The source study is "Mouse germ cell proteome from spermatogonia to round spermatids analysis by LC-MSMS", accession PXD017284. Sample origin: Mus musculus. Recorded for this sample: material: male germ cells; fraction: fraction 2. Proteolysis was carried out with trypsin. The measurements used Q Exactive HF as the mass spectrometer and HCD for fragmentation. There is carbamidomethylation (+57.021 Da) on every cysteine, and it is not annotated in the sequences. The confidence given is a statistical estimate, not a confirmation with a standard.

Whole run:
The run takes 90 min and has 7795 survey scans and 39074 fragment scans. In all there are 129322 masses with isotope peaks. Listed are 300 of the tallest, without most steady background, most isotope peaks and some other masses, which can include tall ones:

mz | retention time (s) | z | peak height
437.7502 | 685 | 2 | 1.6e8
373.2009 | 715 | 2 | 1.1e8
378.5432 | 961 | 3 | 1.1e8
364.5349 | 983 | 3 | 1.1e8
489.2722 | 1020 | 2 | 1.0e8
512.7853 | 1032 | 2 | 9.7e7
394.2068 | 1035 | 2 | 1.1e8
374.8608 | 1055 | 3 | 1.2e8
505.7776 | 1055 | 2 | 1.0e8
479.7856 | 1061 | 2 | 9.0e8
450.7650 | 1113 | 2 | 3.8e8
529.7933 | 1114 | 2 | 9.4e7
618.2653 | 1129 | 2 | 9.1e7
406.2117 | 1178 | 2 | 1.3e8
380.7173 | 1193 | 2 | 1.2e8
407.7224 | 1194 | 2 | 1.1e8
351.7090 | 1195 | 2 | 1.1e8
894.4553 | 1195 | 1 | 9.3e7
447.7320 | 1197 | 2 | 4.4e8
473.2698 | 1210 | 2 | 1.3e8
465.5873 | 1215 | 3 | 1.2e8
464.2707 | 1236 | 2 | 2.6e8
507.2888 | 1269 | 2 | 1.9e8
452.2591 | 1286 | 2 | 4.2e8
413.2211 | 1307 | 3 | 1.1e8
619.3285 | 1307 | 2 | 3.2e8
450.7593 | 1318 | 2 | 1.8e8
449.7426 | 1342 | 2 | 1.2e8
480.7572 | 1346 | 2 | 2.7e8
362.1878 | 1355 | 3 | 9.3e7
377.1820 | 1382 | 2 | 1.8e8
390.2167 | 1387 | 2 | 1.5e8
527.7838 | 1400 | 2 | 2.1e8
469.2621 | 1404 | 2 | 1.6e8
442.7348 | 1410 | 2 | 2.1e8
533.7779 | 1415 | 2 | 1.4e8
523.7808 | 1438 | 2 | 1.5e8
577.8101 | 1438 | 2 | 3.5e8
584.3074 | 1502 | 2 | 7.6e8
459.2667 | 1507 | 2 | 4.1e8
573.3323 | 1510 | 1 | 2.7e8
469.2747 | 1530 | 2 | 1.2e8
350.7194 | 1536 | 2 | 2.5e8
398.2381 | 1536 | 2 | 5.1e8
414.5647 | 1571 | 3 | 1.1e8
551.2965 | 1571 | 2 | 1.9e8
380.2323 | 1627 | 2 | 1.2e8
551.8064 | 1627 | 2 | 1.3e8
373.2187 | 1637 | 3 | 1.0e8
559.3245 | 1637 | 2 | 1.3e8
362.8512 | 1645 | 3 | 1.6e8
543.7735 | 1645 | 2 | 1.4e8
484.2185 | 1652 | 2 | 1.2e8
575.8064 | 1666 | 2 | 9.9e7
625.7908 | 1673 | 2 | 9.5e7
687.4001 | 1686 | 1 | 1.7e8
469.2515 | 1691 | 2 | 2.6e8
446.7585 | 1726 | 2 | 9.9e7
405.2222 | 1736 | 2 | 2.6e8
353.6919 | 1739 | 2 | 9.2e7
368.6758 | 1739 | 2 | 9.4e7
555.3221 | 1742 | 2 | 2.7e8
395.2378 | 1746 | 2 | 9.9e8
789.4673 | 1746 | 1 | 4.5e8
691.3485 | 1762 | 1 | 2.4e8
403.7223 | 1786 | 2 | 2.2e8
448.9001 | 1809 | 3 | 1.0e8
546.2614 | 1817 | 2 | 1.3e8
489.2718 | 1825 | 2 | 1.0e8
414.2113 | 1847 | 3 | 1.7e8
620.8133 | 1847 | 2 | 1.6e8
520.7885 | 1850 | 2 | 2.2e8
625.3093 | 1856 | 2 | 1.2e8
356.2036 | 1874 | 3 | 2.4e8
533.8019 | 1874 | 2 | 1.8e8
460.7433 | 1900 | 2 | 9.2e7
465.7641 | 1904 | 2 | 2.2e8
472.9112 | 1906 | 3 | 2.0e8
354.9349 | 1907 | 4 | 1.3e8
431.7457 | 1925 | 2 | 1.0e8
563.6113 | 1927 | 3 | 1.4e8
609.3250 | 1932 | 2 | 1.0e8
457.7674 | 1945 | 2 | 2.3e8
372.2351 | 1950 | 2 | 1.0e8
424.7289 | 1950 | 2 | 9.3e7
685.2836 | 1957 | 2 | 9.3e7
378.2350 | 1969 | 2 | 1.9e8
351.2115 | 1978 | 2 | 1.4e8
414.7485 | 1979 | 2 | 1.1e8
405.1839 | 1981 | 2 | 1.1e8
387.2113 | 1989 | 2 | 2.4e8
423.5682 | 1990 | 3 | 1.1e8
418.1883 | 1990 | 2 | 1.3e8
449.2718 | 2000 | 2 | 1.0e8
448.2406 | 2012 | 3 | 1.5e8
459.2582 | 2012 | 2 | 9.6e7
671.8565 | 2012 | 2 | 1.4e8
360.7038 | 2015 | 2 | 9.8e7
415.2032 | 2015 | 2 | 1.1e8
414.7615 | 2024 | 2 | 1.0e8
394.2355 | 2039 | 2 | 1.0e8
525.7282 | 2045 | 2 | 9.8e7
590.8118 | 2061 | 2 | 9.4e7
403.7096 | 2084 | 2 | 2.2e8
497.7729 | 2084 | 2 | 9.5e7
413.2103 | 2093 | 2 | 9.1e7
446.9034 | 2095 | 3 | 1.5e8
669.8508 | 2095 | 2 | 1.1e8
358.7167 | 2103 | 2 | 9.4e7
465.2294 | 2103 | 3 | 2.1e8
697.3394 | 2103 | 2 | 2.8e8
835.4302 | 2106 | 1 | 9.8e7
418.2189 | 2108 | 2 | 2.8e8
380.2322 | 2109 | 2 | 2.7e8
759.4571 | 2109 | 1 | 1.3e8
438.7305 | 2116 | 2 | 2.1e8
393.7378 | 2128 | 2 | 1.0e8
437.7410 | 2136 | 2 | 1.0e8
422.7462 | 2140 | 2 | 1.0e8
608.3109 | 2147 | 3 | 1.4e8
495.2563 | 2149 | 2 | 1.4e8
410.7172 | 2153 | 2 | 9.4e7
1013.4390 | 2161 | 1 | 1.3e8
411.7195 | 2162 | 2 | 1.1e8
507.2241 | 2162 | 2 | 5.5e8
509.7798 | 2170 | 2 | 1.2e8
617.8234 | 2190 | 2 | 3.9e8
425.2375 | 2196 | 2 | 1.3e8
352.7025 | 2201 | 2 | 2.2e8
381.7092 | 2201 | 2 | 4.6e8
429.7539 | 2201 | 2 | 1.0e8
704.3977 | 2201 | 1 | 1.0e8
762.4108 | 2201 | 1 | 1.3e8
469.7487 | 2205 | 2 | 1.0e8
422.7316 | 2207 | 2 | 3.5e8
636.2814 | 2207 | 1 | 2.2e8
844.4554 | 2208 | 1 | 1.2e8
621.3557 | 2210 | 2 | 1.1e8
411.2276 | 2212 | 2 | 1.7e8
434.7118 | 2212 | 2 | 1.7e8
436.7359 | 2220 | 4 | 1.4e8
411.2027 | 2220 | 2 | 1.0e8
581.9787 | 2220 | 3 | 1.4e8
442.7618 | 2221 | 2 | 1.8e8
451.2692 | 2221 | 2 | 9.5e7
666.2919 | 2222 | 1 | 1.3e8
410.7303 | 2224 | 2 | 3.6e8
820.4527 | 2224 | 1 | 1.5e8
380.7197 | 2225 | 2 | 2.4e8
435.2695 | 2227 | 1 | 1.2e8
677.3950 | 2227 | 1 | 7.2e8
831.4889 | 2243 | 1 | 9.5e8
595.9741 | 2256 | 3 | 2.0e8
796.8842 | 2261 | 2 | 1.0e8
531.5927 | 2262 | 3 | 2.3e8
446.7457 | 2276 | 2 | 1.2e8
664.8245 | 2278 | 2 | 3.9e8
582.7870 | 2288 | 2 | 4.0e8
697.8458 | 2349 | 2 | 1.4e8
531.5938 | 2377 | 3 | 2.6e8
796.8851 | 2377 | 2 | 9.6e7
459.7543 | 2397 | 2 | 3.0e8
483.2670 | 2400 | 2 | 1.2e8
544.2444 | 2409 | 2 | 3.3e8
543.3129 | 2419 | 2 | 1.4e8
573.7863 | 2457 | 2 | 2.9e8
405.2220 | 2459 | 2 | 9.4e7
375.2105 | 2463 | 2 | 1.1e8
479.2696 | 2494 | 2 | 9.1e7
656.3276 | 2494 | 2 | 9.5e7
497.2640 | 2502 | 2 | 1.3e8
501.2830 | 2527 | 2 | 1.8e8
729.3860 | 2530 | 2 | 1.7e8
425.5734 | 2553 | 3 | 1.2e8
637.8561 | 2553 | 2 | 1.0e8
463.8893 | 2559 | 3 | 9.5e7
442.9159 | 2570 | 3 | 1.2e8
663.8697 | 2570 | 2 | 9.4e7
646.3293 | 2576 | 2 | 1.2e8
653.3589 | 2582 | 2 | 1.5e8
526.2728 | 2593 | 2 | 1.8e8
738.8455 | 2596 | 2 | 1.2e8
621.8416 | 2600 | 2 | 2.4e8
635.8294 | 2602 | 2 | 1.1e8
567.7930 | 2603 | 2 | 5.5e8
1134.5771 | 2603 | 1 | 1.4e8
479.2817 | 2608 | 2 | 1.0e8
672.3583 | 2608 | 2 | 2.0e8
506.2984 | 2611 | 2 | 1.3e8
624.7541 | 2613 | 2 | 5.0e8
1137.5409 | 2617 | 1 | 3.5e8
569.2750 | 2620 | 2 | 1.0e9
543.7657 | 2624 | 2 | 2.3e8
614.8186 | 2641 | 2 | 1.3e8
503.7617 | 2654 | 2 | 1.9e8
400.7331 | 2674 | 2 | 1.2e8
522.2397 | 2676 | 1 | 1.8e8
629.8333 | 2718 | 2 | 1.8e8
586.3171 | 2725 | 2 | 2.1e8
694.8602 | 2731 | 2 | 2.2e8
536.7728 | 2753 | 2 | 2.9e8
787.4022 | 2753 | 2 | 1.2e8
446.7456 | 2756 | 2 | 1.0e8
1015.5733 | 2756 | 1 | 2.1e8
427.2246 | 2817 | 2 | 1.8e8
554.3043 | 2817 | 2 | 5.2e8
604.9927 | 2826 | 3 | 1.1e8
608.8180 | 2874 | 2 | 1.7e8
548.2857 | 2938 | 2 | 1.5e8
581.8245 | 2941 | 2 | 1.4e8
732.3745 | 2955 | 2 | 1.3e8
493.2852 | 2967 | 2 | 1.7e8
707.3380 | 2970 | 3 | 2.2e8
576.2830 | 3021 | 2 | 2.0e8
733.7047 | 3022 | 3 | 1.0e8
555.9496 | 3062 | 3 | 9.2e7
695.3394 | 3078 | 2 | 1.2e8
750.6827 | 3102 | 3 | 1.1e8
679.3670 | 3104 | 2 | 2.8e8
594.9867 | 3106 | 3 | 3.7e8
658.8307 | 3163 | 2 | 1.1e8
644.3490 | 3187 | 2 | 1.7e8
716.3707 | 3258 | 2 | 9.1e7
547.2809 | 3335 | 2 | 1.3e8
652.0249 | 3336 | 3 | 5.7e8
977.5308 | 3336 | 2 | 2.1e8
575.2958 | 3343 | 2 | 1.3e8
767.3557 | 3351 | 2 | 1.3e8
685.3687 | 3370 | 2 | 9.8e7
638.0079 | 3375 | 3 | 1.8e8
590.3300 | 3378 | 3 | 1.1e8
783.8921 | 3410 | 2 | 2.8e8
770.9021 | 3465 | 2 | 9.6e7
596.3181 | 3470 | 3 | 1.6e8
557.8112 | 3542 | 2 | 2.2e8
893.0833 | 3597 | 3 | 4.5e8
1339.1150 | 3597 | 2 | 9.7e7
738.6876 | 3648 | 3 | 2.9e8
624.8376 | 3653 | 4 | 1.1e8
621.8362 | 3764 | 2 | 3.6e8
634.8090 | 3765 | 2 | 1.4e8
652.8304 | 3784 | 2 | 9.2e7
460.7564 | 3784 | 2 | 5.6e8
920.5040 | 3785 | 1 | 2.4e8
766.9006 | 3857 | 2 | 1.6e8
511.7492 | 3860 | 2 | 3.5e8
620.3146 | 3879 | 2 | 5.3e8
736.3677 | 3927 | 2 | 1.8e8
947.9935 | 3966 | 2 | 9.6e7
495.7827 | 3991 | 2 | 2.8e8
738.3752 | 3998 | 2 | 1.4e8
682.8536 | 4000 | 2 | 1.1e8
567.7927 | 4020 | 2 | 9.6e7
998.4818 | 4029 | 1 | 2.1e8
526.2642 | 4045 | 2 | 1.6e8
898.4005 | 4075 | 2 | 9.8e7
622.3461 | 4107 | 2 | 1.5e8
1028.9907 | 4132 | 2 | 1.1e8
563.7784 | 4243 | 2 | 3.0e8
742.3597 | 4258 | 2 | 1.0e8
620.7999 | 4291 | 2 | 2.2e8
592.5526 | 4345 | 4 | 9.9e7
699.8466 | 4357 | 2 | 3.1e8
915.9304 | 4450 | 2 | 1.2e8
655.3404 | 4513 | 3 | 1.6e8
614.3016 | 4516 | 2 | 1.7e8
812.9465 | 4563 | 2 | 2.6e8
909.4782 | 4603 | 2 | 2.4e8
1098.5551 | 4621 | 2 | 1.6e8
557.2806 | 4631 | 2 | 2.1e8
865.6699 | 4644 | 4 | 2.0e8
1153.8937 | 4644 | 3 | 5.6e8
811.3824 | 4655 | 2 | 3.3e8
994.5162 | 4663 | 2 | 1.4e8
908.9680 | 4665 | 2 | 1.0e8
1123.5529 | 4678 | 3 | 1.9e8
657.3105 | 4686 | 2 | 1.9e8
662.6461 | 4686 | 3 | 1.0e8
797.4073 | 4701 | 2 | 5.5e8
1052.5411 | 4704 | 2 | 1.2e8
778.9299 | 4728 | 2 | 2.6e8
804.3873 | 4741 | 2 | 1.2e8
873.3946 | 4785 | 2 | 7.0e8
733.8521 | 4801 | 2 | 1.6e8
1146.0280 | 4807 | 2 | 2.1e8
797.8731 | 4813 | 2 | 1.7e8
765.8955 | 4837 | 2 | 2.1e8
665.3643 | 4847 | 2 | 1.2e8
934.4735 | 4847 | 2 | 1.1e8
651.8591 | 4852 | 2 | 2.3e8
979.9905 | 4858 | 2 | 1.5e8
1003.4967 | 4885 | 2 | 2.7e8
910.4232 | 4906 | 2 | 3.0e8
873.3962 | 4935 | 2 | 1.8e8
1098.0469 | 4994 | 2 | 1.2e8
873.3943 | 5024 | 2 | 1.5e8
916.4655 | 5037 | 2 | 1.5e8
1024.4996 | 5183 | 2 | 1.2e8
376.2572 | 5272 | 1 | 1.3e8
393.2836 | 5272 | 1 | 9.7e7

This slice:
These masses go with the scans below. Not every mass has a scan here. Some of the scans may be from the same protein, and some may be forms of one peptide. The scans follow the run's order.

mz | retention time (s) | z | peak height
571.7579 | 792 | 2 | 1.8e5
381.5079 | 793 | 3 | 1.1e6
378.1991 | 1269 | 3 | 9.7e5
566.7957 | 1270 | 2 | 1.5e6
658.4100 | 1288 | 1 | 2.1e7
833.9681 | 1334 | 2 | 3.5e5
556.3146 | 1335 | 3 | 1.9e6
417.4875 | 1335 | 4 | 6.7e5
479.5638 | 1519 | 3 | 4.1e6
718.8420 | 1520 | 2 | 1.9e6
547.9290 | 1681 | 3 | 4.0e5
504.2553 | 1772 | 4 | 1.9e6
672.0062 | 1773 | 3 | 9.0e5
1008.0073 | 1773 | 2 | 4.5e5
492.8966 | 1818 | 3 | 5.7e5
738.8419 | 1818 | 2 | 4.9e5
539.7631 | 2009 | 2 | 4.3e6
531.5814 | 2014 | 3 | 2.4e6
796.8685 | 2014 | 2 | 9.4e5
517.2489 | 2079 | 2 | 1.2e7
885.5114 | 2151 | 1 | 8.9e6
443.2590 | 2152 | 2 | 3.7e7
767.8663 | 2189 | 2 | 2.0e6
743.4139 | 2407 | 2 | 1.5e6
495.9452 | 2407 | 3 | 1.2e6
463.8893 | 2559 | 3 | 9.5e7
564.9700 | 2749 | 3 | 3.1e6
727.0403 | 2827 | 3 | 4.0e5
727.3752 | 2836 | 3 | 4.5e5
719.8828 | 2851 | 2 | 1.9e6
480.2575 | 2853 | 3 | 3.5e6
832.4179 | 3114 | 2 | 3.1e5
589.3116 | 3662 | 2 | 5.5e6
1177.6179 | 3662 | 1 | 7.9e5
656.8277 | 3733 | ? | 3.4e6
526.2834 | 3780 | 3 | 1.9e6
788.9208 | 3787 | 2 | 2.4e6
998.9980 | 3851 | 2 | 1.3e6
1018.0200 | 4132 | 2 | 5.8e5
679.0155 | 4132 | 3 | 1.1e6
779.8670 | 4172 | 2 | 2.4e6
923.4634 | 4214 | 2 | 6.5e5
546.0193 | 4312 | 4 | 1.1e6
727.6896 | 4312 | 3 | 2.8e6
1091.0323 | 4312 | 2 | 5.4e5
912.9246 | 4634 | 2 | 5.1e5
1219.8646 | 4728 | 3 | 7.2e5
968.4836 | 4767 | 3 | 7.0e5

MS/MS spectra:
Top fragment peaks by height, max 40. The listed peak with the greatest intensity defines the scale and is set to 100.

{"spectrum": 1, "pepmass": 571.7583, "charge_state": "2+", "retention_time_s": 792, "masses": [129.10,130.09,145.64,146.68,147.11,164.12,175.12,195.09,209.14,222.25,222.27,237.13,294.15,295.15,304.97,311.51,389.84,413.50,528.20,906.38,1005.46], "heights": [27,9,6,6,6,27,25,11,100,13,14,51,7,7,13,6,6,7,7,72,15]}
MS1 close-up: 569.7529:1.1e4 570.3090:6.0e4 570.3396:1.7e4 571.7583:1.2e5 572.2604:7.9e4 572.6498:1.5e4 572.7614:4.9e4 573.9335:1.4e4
Assignments:
mz,ion
209.14,a2
906.38,y7
237.13,b2
175.12,y1
1005.46,y8
295.15,y2-17
ID: HVSCSPYHR - probable, 90%

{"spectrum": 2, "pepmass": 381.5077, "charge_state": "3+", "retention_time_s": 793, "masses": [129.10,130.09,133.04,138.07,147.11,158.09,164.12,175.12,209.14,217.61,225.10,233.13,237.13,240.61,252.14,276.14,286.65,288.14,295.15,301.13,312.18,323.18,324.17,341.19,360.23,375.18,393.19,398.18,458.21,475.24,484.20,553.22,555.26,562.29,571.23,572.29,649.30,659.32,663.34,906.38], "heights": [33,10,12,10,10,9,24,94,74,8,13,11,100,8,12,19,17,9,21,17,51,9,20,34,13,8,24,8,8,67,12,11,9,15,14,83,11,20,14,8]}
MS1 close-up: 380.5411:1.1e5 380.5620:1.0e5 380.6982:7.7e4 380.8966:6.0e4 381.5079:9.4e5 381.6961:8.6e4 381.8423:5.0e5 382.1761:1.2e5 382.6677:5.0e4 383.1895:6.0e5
Same neutral mass as scan 1, at another charge and at about the same time. The peaks in common include scan 1's b2, y1 and y7.
Assignments:
mz,ion
237.13,b2
175.12,y1
572.29,y4
209.14,a2
475.24,y3
312.18,y2
295.15,y2-17
324.17,b3
659.32,y5
301.13,int(YH)
286.65,y4^2
571.23,b5
484.20,b4
133.04,Imm-C(cam)
553.22,b5-18
158.09,y1-17
555.26,y4-17
458.21,y3-17
906.38,y7
398.18,int(PYH)
ID: HVSCSPYHR - confident, 99%

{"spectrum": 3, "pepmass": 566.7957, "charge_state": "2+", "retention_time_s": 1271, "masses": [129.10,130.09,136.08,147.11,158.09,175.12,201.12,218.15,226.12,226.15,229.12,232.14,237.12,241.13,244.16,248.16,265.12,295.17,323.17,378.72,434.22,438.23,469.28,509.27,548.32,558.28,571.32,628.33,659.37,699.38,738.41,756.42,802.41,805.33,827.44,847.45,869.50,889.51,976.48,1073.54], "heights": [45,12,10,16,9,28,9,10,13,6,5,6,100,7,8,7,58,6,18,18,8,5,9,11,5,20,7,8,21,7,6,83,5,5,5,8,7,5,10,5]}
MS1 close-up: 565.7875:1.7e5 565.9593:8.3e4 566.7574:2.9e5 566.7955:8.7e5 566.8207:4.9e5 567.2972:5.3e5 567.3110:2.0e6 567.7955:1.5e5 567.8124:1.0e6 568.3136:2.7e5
Assignments:
mz,ion
175.12,y1
558.28,precursor-17^2
976.48,y8
158.09,y1-17
434.22,y3
847.45,y7
699.38,b6
571.32,b5
827.44,b7
ID: RETALQQMR - confident, 99%

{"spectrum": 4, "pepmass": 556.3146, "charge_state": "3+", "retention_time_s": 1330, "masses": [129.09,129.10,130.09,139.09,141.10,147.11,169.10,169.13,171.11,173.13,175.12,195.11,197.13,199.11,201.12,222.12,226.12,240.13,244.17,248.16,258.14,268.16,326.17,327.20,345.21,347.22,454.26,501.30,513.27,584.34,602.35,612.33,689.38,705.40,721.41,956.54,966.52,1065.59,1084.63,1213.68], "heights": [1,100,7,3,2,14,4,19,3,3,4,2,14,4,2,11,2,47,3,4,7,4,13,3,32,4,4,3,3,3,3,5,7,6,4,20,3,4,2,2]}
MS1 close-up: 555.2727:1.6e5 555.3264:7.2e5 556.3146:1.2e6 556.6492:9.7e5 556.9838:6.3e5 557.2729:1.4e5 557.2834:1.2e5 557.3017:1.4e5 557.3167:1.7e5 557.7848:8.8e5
Assignments:
mz,ion
129.10,y1-18
240.13,b2-18
345.21,y3
956.54,y10
169.13,int(PV-28)
147.11,y1
197.13,int(PV)
326.17,int(PVE)
130.09,y1-17
258.14,b2
689.38,y7
705.40,y14^2
612.33,b12^2
248.16,y2
169.10,b3-18^2
1065.59,b10
454.26,b4
199.11,int(PT)
268.16,int(PAV)
171.11,int(AV)
501.30,y5
584.34,y6-18
327.20,a3
602.35,y6
513.27,int(PAVSTG)
1213.68,y12
1084.63,y11
ID: EKPVEKPAVSTGVPTK - confident, 99%

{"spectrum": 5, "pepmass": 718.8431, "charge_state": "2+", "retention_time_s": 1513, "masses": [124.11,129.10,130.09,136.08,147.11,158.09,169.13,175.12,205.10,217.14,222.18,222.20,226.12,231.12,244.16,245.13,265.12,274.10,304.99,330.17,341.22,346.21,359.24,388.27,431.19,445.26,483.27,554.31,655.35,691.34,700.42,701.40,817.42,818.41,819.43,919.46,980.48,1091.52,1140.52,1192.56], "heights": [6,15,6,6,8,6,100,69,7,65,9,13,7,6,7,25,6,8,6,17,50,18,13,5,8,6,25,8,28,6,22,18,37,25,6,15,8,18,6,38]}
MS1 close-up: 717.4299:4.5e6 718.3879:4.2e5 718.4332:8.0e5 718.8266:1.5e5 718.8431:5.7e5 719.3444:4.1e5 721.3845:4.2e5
Assignments:
mz,ion
217.14,a2
1192.56,y12
655.35,y7
483.27,y5
818.41,y8
245.13,b2
346.21,y4
1091.52,y11
919.46,y9
129.10,y1-18
274.10,int(TGD)
147.11,y1
554.31,y6
136.08,Imm-Y
130.09,y1-17
ID: LMTGDTYTAHAGAK - confident, 99%

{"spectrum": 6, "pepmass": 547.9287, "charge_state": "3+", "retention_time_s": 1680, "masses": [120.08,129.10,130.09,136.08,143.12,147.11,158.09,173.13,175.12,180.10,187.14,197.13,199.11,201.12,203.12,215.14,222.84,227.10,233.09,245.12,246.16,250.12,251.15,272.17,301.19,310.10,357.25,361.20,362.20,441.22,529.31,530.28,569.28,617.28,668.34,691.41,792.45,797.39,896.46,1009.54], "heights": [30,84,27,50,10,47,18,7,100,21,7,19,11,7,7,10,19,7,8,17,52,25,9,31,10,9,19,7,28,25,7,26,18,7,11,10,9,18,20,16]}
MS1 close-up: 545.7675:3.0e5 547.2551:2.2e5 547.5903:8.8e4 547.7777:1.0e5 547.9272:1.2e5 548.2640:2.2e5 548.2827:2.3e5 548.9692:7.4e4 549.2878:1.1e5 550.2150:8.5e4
Assignments:
mz,ion
175.12,y1
136.08,Imm-Y
250.12,a2
441.22,y3
896.46,y7
158.09,y1-17
797.39,y6
569.28,y4
1009.54,y8
668.34,y5
ID: NYM(+15.99)AHLVEVQHER - confident, 99%

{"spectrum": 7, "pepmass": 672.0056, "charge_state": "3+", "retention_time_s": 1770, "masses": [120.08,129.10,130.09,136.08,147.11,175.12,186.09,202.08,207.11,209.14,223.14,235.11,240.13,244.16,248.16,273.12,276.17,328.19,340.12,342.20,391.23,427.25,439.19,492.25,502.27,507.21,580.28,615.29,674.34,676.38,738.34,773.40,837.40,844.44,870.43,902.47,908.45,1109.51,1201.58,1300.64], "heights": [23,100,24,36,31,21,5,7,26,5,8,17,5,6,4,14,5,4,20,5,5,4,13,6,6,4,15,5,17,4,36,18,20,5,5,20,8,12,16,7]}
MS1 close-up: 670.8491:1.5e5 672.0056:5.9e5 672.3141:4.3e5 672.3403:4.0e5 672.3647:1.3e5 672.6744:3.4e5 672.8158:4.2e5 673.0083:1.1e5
Assignments:
mz,ion
129.10,y1-18
147.11,y1
130.09,y1-17
120.08,Imm-F
340.12,int(SDH)
902.47,y7
1201.58,y11
439.19,int(SDHV)
1300.64,y12
502.27,y4-18
276.17,b2
615.29,b5
870.43,b8
186.09,int(GAG)
391.23,y3
676.38,y5
ID: FKSDHVVGAGNPEREPFK - confident, 99%

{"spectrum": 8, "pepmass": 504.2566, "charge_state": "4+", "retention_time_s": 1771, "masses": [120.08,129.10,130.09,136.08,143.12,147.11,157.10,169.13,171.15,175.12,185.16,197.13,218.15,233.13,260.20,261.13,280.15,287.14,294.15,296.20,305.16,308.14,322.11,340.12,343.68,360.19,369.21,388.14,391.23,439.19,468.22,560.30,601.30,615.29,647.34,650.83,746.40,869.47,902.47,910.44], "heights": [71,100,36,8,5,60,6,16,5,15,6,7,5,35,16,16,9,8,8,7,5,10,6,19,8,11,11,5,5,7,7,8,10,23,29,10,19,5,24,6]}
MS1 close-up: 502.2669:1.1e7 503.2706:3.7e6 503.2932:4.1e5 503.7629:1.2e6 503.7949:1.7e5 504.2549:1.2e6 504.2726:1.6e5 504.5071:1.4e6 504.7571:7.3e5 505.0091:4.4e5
The same neutral mass as scan 7, at another charge and at about the same time. The peaks in common include scan 7's b5, y1, y3 and y7.
Assignments:
mz,ion
129.10,y1-18
120.08,Imm-F
147.11,y1
130.09,y1-17
902.47,y7
615.29,b5
340.12,int(SDH)
601.30,y11^2
308.14,b5^2
650.83,y12^2
439.19,int(SDHV)
468.22,int(KSDH)
322.11,int(SDH-18)
391.23,y3
ID: FKSDHVVGAGNPEREPFK - probable, 90%
Likely also present: M(+15.99)LVSGAGDIK (2+), giving y2 260.20, b2 261.13, b3 360.19, y6 560.30, y7 647.34, y8 746.40

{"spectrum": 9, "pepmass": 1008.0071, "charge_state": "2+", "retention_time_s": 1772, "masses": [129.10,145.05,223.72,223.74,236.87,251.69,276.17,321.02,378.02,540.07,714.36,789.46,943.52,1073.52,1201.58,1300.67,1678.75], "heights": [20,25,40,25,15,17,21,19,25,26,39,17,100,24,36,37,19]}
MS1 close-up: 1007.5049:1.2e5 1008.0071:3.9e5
Assignments:
mz,ion
714.36,b6
1300.67,y12
1201.58,y11
1073.52,y9
276.17,b2
129.10,y1-18
ID: FKSDHVVGAGNPEREPFK via the M+1 peak - possible, 60%; else something else - possible, 40%

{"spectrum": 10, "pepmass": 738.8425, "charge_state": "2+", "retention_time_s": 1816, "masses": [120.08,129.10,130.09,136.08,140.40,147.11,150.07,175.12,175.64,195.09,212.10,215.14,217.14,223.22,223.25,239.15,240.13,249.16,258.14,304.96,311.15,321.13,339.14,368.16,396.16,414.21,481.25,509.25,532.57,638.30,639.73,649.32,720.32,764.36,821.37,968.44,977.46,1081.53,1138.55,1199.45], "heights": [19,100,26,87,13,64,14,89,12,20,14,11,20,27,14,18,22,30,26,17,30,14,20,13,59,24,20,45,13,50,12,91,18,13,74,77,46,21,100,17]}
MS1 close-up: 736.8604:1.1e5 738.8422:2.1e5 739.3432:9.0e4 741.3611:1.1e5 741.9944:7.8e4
Assignments:
mz,ion
1138.55,y11
649.32,y6
175.12,y1
968.44,y9
821.37,y8
396.16,b5
638.30,y12^2
509.25,b6
311.15,a4
1081.53,y10
195.09,int(HG)
481.25,a6
339.14,b4
120.08,Imm-F
321.13,b4-18
368.16,a5
764.36,y7
ID: GGSHGLFGN(+0.98)STAQSR - confident, 98%

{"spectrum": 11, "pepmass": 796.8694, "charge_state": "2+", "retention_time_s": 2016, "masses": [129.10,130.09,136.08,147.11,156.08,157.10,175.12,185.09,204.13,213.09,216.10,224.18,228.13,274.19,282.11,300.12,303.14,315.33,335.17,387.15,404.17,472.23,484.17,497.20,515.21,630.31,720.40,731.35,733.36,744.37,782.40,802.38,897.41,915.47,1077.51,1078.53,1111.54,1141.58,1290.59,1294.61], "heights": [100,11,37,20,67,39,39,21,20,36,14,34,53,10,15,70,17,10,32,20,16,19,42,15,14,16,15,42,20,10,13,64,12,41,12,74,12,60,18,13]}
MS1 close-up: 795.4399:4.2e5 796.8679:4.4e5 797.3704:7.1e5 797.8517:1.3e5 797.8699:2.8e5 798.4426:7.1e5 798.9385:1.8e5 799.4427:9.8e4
Assignments:
mz,ion
129.10,y1-18
1078.53,y10
300.12,b3
731.35,y7
915.47,y9
157.10,a2
136.08,Imm-Y
213.09,int(PD)
335.17,y3
185.09,b2
204.13,y2
147.11,y1
387.15,b4
472.23,y4
630.31,y6
497.20,b5-18
282.11,b3-18
515.21,b5
216.10,int(SQ)
130.09,y1-17
ID: SPDSQYLATGTHMGK - confident, 99%

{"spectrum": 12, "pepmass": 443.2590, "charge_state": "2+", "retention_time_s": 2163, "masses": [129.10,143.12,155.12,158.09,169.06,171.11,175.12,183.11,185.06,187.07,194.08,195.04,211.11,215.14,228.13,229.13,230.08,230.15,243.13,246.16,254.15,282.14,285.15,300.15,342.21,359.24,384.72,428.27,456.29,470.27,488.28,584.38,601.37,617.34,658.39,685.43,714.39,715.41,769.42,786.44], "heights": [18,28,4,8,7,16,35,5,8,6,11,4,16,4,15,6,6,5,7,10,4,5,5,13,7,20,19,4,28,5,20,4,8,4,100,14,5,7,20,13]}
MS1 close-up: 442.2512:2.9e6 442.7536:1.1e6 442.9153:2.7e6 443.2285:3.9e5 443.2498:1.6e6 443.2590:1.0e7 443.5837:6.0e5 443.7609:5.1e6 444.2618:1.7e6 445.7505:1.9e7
Assignments:
mz,ion
658.39,y6
175.12,y1
143.12,int(GL-28)
488.28,y4
769.42,y7-17
359.24,y3
384.72,y7-18^2
211.11,b2-17
171.11,int(GL)
228.13,b2
786.44,y7
300.15,int(GLE)
246.16,y2
601.37,y5
158.09,y1-17
342.21,y3-17
243.13,int(LE)
229.13,y2-17
285.15,b3
470.27,y4-18
282.14,int(GLE-18)
215.14,int(LE-28)
ID: VQGLELAR - confident, 99%

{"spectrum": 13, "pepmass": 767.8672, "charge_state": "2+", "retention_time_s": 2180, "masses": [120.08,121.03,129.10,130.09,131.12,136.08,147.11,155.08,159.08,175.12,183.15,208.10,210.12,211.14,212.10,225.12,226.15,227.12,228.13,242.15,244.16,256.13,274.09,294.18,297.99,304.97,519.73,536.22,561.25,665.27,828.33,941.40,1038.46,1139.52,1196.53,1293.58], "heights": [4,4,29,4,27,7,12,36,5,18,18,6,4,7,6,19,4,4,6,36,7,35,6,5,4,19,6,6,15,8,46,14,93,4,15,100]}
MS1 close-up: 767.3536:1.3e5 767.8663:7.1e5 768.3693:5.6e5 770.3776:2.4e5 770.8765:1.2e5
Assignments:
mz,ion
1293.58,y11
1038.46,y8
828.33,y6
155.08,int(PG)
242.15,b2
256.13,int(PGT)
225.12,b2-17
183.15,int(PI-28)
175.12,y1
1196.53,y10
561.25,y9-18^2
941.40,y7
665.27,y5
211.14,int(PI)
136.08,Imm-Y
519.73,y8^2
536.22,y4
159.08,int(GT)
1139.52,y9
ID: IQPGTPIYECNSR - confident, 99%

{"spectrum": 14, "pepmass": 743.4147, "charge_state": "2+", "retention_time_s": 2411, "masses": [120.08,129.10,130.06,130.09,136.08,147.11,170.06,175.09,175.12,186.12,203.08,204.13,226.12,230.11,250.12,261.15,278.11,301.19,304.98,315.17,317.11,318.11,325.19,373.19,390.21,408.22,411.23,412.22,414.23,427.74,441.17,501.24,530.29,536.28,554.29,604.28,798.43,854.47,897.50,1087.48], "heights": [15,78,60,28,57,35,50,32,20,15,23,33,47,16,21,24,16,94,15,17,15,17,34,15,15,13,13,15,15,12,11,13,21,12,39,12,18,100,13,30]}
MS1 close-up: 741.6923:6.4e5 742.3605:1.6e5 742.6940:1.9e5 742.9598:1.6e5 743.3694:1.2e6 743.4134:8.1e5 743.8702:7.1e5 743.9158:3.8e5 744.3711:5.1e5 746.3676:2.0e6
Assignments:
mz,ion
129.10,y1-18
147.11,y1
130.09,y1-17
261.15,y2
798.43,b8
315.17,b3
414.23,b4
186.12,b2
897.50,b9
ID: KGEVVDAVVTQVNK - probable, 90%

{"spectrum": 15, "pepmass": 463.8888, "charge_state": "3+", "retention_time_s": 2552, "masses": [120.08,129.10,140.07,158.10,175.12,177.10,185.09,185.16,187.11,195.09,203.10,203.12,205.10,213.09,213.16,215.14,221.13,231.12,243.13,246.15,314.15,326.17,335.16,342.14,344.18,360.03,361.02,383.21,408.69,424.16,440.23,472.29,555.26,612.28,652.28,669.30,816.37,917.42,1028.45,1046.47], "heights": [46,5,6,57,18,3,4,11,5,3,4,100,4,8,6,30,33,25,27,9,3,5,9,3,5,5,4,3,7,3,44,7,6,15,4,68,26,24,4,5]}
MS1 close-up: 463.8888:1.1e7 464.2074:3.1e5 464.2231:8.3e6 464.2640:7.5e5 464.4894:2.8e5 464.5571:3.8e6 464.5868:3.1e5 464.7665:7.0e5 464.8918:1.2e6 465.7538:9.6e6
Assignments: -
ID: no confident match

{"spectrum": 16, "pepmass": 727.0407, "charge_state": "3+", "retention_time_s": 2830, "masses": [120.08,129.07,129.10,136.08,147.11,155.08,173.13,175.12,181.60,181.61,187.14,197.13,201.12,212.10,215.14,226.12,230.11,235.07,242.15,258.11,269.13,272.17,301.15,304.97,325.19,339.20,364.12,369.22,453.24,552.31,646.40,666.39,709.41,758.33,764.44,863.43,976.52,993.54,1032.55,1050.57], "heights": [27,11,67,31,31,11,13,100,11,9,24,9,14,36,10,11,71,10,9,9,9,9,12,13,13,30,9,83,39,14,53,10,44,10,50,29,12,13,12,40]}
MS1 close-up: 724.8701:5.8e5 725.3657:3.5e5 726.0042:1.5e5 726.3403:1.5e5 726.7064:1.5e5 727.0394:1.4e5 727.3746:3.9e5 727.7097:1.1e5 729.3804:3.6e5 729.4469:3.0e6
Assignments:
mz,ion
175.12,y1
369.22,y3
230.11,b2
764.44,y7
1050.57,y10
212.10,b2-18
339.20,int(PQL)
201.12,int(TV)
173.13,int(TV-28)
993.54,y9
301.15,b3
1032.55,y10-18
976.52,y9-17
155.08,int(GP)
226.12,int(PQ)
758.33,b7
242.15,int(QL)
258.11,int(EQ)
272.17,y2
ID: TQAAEEQVATVGTQGPQLPPR via the M+1 peak - probable, 90%

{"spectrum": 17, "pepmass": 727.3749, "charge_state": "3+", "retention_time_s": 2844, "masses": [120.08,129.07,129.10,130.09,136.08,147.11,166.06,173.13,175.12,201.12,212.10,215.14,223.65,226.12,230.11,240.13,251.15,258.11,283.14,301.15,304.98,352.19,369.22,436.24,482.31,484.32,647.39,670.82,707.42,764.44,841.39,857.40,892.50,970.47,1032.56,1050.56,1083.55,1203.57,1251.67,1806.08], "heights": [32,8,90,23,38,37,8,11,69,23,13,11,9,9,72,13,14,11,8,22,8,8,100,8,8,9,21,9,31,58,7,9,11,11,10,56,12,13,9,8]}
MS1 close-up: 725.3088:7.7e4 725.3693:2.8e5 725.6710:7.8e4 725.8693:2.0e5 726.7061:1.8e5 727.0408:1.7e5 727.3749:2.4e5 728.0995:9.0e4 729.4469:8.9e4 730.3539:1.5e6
Assignments:
mz,ion
369.22,y3
230.11,b2
175.12,y1
764.44,y7
1050.56,y10
707.42,y6
201.12,int(TV)
301.15,b3
212.10,b2-18
258.11,int(EQ)
173.13,int(TV-28)
892.50,y8
1032.56,y10-18
226.12,int(PQ)
857.40,b8
482.31,y4
283.14,b3-18
352.19,y3-17
ID: TQAAEEQVATVGTQGPQLPPR via the M+2 peak - confident, 99%

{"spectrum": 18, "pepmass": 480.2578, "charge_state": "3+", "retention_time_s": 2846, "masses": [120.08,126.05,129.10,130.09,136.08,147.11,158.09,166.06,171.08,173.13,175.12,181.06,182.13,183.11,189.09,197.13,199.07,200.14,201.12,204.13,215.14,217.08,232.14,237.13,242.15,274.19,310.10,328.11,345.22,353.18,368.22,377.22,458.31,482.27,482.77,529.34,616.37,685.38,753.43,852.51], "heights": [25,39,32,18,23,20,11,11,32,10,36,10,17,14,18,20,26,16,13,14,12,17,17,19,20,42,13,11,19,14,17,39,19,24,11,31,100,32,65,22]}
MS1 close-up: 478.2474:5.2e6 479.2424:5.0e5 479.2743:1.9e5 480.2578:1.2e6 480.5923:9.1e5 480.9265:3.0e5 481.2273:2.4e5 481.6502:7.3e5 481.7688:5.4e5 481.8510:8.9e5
Assignments:
mz,ion
616.37,y6
753.43,y7
377.22,y7^2
175.12,y1
529.34,y5
199.07,b2-18
482.27,y9-17^2
852.51,y8
242.15,int(LQ)
345.22,y3
458.31,y4
237.13,int(VH)
189.09,a2
368.22,y7-18^2
217.08,b2
232.14,y2
328.11,b3-18
158.09,y1-17
ID: ESELQVHSALLGR - confident, 99%

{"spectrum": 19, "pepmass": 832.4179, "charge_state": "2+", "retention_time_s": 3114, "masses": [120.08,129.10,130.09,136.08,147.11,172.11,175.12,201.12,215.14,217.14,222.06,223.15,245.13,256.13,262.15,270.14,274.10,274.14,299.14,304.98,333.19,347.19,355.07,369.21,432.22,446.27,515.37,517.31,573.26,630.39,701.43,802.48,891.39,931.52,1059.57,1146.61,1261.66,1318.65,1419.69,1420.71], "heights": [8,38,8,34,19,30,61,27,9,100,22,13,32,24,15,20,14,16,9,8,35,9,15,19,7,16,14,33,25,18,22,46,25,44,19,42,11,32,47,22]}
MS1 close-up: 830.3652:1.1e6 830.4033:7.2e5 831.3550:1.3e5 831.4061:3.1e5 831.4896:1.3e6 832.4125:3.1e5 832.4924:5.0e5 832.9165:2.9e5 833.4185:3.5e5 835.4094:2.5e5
Assignments:
mz,ion
217.14,a2
175.12,y1
1419.69,y14
802.48,y8
931.52,y9
1146.61,y11
333.19,y3
517.31,y5
1318.65,y13
245.13,b2
701.43,y7
1059.57,y10
630.39,y6
446.27,y4
262.15,y2
274.10,int(TGD)
215.14,int(IT)
ID: MITGDSQETAIAIASR - confident, 99%

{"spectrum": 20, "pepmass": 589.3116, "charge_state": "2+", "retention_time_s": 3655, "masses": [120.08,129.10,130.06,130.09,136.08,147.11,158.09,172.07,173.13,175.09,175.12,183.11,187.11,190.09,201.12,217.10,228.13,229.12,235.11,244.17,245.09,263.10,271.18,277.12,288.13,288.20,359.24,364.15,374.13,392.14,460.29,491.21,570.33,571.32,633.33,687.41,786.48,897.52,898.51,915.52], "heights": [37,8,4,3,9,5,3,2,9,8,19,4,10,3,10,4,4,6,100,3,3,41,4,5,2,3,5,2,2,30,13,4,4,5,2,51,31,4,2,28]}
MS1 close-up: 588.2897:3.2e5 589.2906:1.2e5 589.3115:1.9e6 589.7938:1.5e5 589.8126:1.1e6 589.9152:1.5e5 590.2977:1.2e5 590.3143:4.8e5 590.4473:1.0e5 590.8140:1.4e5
Assignments:
mz,ion
235.11,a2
687.41,y6
263.10,b2
120.08,Imm-F
786.48,y7
392.14,b3
915.52,y8
175.12,y1
460.29,y4
201.12,int(EV-28)
229.12,int(EV)
571.32,y5-17
359.24,y3
277.12,int(FE)
491.21,b4
228.13,int(VQ)
570.33,y5-18
271.18,y2-17
158.09,y1-17
288.20,y2
245.09,b2-18
374.13,b3-18
364.15,a3
ID: DFEVVQTALR - confident, 99%

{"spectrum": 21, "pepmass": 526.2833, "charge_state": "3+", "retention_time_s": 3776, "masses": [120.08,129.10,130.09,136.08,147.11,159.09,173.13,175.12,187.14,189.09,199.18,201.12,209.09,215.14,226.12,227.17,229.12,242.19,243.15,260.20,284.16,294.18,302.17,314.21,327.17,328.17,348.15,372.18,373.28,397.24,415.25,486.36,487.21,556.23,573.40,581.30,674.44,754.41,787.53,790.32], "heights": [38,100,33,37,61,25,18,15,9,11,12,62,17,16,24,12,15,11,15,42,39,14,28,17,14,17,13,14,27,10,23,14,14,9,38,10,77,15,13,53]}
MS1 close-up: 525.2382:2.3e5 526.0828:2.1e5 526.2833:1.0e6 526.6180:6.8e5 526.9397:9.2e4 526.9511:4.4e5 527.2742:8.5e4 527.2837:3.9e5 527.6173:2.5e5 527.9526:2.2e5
Assignments:
mz,ion
129.10,y1-18
674.44,y6
201.12,int(SI)
147.11,y1
790.32,b7
260.20,y2
284.16,int(ITS-18)
573.40,y5
130.09,y1-17
302.17,int(ITS)
373.28,y3
226.12,b2-17
415.25,int(ITSI)
173.13,int(SI-28)
314.21,int(SIL)
215.14,int(IT)
229.12,int(DI)
243.15,b2
372.18,b3
486.36,y4
487.21,b4
787.53,y7
227.17,int(IL)
199.18,int(IL-28)
189.09,int(ST)
242.19,y2-18
187.14,y3^2
556.23,b5-18
ID: NKEDSTDITSILLK - confident, 99%

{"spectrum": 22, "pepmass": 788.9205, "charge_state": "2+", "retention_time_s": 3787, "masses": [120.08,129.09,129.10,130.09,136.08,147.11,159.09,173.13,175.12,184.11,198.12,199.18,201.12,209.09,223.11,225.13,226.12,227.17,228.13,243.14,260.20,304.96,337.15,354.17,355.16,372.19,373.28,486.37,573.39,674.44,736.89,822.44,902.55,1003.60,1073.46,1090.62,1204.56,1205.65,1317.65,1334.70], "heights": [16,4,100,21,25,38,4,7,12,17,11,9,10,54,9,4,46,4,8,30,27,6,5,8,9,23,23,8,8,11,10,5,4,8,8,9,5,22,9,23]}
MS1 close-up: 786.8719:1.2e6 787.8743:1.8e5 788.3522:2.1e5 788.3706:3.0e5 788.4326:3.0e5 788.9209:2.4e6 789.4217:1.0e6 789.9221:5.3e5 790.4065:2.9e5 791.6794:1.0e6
The same neutral mass as scan 21, in a different charge state and at about the same time. Recurring here: scan 21's b2, b3, y1, y2, y3, y4, y5 and y6.
Assignments:
mz,ion
129.10,y1-18
226.12,b2-17
147.11,y1
243.14,b2
260.20,y2
372.19,b3
373.28,y3
1334.70,y12
1205.65,y11
130.09,y1-17
674.44,y6
201.12,int(SI)
1317.65,b12
199.18,int(IL-28)
1090.62,y10
355.16,b3-17
354.17,b3-18
1073.46,b10-18
573.39,y5
1003.60,y9
486.37,y4
173.13,int(SI-28)
1204.56,b11
902.55,y8
227.17,int(IL)
225.13,b2-18
ID: NKEDSTDITSILLK - confident, 99%

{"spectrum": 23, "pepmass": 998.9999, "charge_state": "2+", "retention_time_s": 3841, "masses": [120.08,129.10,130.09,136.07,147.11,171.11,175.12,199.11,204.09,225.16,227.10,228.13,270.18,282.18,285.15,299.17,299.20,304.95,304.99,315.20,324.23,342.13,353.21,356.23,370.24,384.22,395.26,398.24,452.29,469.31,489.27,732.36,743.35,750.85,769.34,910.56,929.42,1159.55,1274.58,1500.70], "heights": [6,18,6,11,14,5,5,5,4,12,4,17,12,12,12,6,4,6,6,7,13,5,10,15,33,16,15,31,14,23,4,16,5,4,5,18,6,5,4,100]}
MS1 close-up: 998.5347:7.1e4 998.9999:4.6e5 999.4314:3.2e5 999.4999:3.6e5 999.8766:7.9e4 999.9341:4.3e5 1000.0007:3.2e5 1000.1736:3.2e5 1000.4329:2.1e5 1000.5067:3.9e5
Assignments:
mz,ion
1500.70,y14
370.24,a5
398.24,b5
129.10,y1-18
228.13,int(GVA)
732.36,y7
384.22,y4-18
147.11,y1
285.15,int(GVAG)
270.18,b3
315.20,y3
130.09,y1-17
299.17,int(QLG)
171.11,b2
342.13,int(PED)
199.11,int(PE-28)
227.10,int(PE)
750.85,y14^2
489.27,y5
ID: LGVAGVPEDGEQLGWSSPAK - confident, 99%

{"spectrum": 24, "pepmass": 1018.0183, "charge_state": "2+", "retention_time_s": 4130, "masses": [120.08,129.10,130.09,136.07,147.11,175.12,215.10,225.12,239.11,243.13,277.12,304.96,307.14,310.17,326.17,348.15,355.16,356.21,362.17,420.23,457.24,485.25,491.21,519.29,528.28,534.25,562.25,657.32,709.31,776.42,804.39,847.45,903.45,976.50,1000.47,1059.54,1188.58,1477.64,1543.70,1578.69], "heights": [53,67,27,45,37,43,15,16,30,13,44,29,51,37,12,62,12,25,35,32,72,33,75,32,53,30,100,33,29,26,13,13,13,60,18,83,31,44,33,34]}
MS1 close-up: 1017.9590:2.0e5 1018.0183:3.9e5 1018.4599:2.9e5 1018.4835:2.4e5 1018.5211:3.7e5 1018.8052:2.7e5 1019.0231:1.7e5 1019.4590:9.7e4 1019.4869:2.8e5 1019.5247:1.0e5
Assignments:
mz,ion
1059.54,y10
129.10,y1-18
976.50,b8
528.28,b9-18^2
120.08,Imm-F
307.14,y2
147.11,y1
657.32,b12-17^2
420.23,y3
519.29,y4
1188.58,y11
534.25,b4
130.09,y1-17
776.42,y7
847.45,b7
355.16,int(PADA)
ID: KFEESLLEPADASVVLCK - probable, 90%

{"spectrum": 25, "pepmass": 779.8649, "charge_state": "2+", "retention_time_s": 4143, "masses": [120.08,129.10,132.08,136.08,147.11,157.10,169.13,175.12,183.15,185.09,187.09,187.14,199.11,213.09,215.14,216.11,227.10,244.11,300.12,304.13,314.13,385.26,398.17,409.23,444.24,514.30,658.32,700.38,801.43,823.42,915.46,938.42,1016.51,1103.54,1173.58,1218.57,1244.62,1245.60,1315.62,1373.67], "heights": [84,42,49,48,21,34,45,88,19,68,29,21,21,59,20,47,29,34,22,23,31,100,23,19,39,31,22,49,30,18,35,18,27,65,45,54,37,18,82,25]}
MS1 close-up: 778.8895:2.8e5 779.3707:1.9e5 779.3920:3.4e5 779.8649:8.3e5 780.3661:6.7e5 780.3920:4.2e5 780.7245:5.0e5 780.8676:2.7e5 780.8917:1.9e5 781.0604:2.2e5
Assignments:
mz,ion
385.26,y3
175.12,y1
1315.62,y11
185.09,int(PD-28)
1103.54,y9
213.09,int(PD)
1218.57,y10
700.38,y5
216.11,a2
915.46,y7
244.11,b2
514.30,y4
801.43,y6
227.10,int(EP)
1016.51,y8
658.32,y11^2
300.12,int(PDS)
199.11,int(EP-28)
ID: GWPDSTNTWEPLR - confident, 99%

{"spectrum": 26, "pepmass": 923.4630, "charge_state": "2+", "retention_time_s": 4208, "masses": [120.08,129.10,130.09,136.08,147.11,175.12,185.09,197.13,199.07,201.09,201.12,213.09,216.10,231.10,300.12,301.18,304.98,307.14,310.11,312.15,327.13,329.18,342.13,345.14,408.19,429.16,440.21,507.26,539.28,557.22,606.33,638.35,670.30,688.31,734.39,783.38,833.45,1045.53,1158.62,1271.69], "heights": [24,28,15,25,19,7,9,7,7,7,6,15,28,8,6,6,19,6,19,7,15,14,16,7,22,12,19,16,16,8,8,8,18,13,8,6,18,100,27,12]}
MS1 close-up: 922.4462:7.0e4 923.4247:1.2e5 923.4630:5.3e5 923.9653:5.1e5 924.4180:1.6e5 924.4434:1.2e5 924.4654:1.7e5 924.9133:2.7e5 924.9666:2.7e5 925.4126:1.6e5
Assignments:
mz,ion
1045.53,y10
216.10,int(SQ)
129.10,y1-18
1158.62,y11
408.19,y3
147.11,y1
440.21,int(PDVGA)
670.30,b6-18
833.45,y8
539.28,int(PDVGAV)
507.26,y4
342.13,b3-18
213.09,b2-18
130.09,y1-17
327.13,int(ESQ-18)
329.18,int(SQL)
688.31,b6
1271.69,y12
429.16,b4-18
606.33,y5
231.10,b2
557.22,b5-18
734.39,y7
345.14,int(ESQ)
312.15,int(PDV)
201.12,int(VT)
307.14,y2
783.38,b7-18
ID: ETESQLLPDVGAVVTCK - confident, 99%

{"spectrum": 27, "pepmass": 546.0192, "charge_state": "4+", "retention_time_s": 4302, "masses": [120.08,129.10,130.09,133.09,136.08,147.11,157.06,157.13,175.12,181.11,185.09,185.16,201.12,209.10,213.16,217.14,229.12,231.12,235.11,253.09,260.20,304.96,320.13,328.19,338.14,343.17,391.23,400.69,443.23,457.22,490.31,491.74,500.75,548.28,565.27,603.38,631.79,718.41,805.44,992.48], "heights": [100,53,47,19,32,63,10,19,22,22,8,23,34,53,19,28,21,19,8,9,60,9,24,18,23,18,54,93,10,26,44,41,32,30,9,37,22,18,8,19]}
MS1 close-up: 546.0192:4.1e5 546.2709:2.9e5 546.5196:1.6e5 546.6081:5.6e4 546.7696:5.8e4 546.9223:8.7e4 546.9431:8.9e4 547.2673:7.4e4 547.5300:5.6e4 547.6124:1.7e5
Assignments:
mz,ion
120.08,Imm-F
400.69,b7^2
147.11,y1
260.20,y2
391.23,y3
129.10,y1-18
209.10,b2
130.09,y1-17
490.31,y4
491.74,b9-18^2
603.38,y5
201.12,int(LS)
500.75,b9^2
548.28,b5
457.22,b8^2
320.13,b3-18
185.16,int(LV-28)
338.14,b3
181.11,a2
631.79,b11^2
229.12,b6^3
213.16,int(LV)
231.12,int(VM)
343.17,b6^2
718.41,y6
328.19,int(DLV)
253.09,int(HD)
565.27,b10-18^2
805.44,y7
235.11,int(SF)
ID: HAEPLHDLSFDNSDLVMLK - confident, 99%

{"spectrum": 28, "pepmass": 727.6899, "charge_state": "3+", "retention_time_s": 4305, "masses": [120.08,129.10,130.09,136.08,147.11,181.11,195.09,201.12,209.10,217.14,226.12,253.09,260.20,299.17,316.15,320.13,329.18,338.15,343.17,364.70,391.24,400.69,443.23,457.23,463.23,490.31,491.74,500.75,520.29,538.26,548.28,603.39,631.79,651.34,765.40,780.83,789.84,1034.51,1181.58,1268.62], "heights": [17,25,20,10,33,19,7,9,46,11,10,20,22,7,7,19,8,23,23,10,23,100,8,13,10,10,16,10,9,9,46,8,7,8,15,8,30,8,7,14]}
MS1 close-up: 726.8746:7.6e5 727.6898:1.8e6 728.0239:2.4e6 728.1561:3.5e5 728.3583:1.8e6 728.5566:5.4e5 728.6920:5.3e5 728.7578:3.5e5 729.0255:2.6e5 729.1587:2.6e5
The same neutral mass as scan 27, at another charge and at about the same time. Shared peaks include that scan's b8^2, b9^2, b11^2, y1, y2, y3, y4 and y5.
Assignments:
mz,ion
400.69,b7^2
548.28,b5
209.10,b2
147.11,y1
789.84,b14^2
129.10,y1-18
391.24,y3
343.17,b6^2
338.15,b3
260.20,y2
130.09,y1-17
253.09,int(HD)
320.13,b3-18
181.11,a2
120.08,Imm-F
491.74,b9-18^2
1268.62,y11
457.23,b8^2
490.31,y4
500.75,b9^2
463.23,int(PLHD)
201.12,int(LS)
603.39,y5
1034.51,y9
780.83,b14-18^2
1181.58,y10
631.79,b11^2
316.15,int(DLS)
ID: HAEPLHDLSFDNSDLVMLK - confident, 99%

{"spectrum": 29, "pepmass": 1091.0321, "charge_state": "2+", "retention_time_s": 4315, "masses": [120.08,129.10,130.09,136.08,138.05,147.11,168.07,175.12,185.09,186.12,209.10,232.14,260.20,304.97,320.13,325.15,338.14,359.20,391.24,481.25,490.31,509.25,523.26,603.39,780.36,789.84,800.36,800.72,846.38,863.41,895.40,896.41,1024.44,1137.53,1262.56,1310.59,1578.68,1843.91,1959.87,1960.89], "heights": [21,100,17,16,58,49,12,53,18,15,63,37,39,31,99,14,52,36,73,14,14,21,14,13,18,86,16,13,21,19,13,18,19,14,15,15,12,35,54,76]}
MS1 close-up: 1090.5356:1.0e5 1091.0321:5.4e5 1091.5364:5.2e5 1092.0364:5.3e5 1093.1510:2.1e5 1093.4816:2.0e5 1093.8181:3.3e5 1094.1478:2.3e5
The same neutral mass as scan 28, in a different charge state and at about the same time. Shared peaks include scan 28's b2, b3, b14^2, y1, y2, y3, y4 and y5.
Assignments:
mz,ion
129.10,y1-18
320.13,b3-18
789.84,b14^2
391.24,y3
209.10,b2
338.14,b3
147.11,y1
260.20,y2
1843.91,y16
509.25,y9-17^2
846.38,b15^2
120.08,Imm-F
130.09,y1-17
800.36,b7
1262.56,b11
490.31,y4
603.39,y5
1578.68,b14
ID: HAEPLHDLSFDNSDLVMLK - confident, 99%

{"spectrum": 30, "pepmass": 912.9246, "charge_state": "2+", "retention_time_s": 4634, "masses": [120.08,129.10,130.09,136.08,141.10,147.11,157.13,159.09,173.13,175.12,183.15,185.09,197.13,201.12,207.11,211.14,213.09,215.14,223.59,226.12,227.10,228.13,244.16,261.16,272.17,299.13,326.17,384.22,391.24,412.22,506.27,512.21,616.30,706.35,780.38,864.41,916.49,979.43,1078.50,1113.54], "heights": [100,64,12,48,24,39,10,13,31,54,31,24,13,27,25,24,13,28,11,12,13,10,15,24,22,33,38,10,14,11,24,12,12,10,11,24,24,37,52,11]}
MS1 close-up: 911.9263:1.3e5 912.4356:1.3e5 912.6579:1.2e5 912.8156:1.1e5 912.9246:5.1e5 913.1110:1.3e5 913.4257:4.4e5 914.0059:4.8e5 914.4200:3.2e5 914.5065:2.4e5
Assignments:
mz,ion
120.08,Imm-F
129.10,y1-18
1078.50,y10
147.11,y1
979.43,y9
299.13,int(PSN)
506.27,y4
864.41,y8
391.24,y3
130.09,y1-17
412.22,int(PSNI)
ID: MGFPSNIVDSAAEN(+0.98)MIK - probable, 90%

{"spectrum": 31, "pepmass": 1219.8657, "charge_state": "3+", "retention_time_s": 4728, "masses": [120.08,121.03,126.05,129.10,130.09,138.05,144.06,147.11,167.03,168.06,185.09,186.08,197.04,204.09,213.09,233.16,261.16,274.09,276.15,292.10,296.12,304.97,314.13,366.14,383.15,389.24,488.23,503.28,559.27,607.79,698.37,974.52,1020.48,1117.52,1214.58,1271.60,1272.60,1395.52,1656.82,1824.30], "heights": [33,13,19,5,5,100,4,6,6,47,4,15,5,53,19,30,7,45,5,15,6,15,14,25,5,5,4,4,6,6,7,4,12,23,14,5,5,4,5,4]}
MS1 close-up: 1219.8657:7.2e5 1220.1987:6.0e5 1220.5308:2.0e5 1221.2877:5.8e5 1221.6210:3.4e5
Assignments:
mz,ion
120.08,Imm-F
233.16,a2
1117.52,y10
1214.58,y11
314.13,int(PDT)
1020.48,y9
261.16,b2
607.79,y11^2
559.27,y10^2
147.11,y1
296.12,int(PDT-18)
276.15,y2
1272.60,y12 isotope
389.24,y3
129.10,y1-18
1271.60,y12
130.09,y1-17
503.28,y4
ID: LFPDTSFQEDEDYRDFEYSGPPPSAMMNLEK via the M+2 peak - probable, 90%

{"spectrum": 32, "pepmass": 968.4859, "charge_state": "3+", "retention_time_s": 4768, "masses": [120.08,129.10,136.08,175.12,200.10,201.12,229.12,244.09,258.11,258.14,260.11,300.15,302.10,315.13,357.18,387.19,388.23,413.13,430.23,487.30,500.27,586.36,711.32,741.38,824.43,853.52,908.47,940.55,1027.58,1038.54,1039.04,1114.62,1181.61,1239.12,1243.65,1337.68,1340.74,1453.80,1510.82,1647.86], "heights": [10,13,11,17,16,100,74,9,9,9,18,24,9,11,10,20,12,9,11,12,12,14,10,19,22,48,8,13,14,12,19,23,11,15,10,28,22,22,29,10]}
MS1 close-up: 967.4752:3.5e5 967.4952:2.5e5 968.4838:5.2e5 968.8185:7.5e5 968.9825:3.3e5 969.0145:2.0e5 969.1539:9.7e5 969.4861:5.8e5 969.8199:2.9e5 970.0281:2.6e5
Assignments:
mz,ion
201.12,a2
229.12,b2
853.52,y9
1510.82,y16
300.15,b3
1114.62,y12
824.43,y17^2
1453.80,y15
1039.04,y20^2 isotope
175.12,y1
200.10,int(AQ)
586.36,y6
1027.58,y11
940.55,y10
487.30,y5
1038.54,y20^2
388.23,y4
315.13,int(AQD)
1243.65,y13
1647.86,y17
302.10,int(DDA)
244.09,int(QD)
ID: DLAQDDAVWLEHGPLESSSPAVVVAAAR - confident, 99%

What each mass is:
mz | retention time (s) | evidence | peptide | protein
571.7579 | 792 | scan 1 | HVSCSPYHR | Dmrtb1
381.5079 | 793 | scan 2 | HVSCSPYHR | Dmrtb1
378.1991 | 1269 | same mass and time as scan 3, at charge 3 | RETALQQMR | Cep85
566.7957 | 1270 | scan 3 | RETALQQMR | Cep85
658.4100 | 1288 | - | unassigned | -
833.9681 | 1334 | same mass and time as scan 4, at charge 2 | EKPVEKPAVSTGVPTK | Rprd2
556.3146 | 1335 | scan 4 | EKPVEKPAVSTGVPTK | Rprd2
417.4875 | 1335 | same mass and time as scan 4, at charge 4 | EKPVEKPAVSTGVPTK | Rprd2
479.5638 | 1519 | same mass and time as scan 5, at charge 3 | LMTGDTYTAHAGAK | Abl2 (or a close relative)
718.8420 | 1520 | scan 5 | LMTGDTYTAHAGAK | Abl2 (or a close relative)
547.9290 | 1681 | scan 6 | NYM(+15.99)AHLVEVQHER | Ints1
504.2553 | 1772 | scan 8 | FKSDHVVGAGNPEREPFK | Dmrtb1
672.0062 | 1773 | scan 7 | FKSDHVVGAGNPEREPFK | Dmrtb1
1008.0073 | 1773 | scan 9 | FKSDHVVGAGNPEREPFK via the M+1 peak (uncertain) | Dmrtb1, if the peptide is right
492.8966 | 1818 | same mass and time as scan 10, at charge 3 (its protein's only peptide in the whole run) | GGSHGLFGN(+0.98)STAQSR | Tnrc6b (rests on one peptide)
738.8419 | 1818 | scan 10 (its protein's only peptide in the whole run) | GGSHGLFGN(+0.98)STAQSR | Tnrc6b (rests on one peptide)
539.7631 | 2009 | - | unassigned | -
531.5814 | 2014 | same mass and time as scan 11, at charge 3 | SPDSQYLATGTHMGK | Skic8
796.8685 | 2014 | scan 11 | SPDSQYLATGTHMGK | Skic8
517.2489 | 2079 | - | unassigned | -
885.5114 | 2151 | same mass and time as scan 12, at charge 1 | VQGLELAR | Brat1
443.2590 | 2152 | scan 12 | VQGLELAR | Brat1
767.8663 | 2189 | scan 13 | IQPGTPIYECNSR | Suv39h2
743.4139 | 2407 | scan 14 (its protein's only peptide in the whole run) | KGEVVDAVVTQVNK | Polr2g (rests on one peptide)
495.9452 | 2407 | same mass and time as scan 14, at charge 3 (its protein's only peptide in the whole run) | KGEVVDAVVTQVNK | Polr2g (rests on one peptide)
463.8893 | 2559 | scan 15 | unassigned | -
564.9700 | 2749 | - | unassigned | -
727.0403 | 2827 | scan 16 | TQAAEEQVATVGTQGPQLPPR via the M+1 peak | Dmrtb1
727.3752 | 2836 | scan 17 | TQAAEEQVATVGTQGPQLPPR via the M+2 peak | Dmrtb1
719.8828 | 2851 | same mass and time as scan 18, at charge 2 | ESELQVHSALLGR | Cep85
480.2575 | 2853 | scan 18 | ESELQVHSALLGR | Cep85
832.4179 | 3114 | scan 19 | MITGDSQETAIAIASR | Atp2c1
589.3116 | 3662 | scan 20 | DFEVVQTALR | Ints1
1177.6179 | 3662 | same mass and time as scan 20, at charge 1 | DFEVVQTALR | Ints1
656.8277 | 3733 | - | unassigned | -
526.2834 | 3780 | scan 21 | NKEDSTDITSILLK | Hace1
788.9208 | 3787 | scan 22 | NKEDSTDITSILLK | Hace1
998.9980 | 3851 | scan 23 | LGVAGVPEDGEQLGWSSPAK | Abl2
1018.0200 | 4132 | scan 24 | KFEESLLEPADASVVLCK | Fignl1
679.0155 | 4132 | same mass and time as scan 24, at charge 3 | KFEESLLEPADASVVLCK | Fignl1
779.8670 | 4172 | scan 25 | GWPDSTNTWEPLR | Suv39h2
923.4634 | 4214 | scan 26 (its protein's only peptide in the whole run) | ETESQLLPDVGAVVTCK | Exosc1 (rests on one peptide)
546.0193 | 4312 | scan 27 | HAEPLHDLSFDNSDLVMLK | Ints1
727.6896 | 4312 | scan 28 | HAEPLHDLSFDNSDLVMLK | Ints1
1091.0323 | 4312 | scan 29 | HAEPLHDLSFDNSDLVMLK | Ints1
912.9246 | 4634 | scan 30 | MGFPSNIVDSAAEN(+0.98)MIK | Sucla2
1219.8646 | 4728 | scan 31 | LFPDTSFQEDEDYRDFEYSGPPPSAMMNLEK via the M+2 peak | Rprd2
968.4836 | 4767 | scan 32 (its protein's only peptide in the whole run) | DLAQDDAVWLEHGPLESSSPAVVVAAAR | Mpg (rests on one peptide)

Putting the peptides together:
- Scans 1, 2, 7, 8, 16 and 17: 3 peptides of Doublesex- and mab-3-related transcription factor B1 (Dmrtb1, A2A9I7). These scans cover residues 54-74, 200-217 and 253-261 of its 359 residues. Scan 9 may belong here too.
- Scans 3 and 18: 2 peptides of Centrosomal protein of 85 kDa (Cep85, Q8BMK0). These scans cover residues 359-371 and 620-628 of its 761 residues.
- Scans 4 and 31: 2 peptides of Regulation of nuclear pre-mRNA domain-containing protein 2 (Rprd2, Q6NXI6). These scans cover residues 408-423 and 840-870 of its 1469 residues.
- Scans 5 and 23: 2 peptides of Tyrosine-protein kinase ABL2 (Abl2, Q4JIM5). These scans cover residues 433-446 and 899-918 of its 1182 residues. 1 of the peptides could also come from a close relative.
- Scans 6, 20, 27, 28 and 29: 3 peptides of Integrator complex subunit 1 (Ints1, Q6P4S8). These scans cover residues 1286-1298, 1986-2004 and 2138-2147 of its 2195 residues.
- Scans 13 and 25: 2 peptides of Histone-lysine N-methyltransferase SUV39H2 (Suv39h2, Q9EQQ0). These scans cover residues 141-153 and 287-299 of its 477 residues.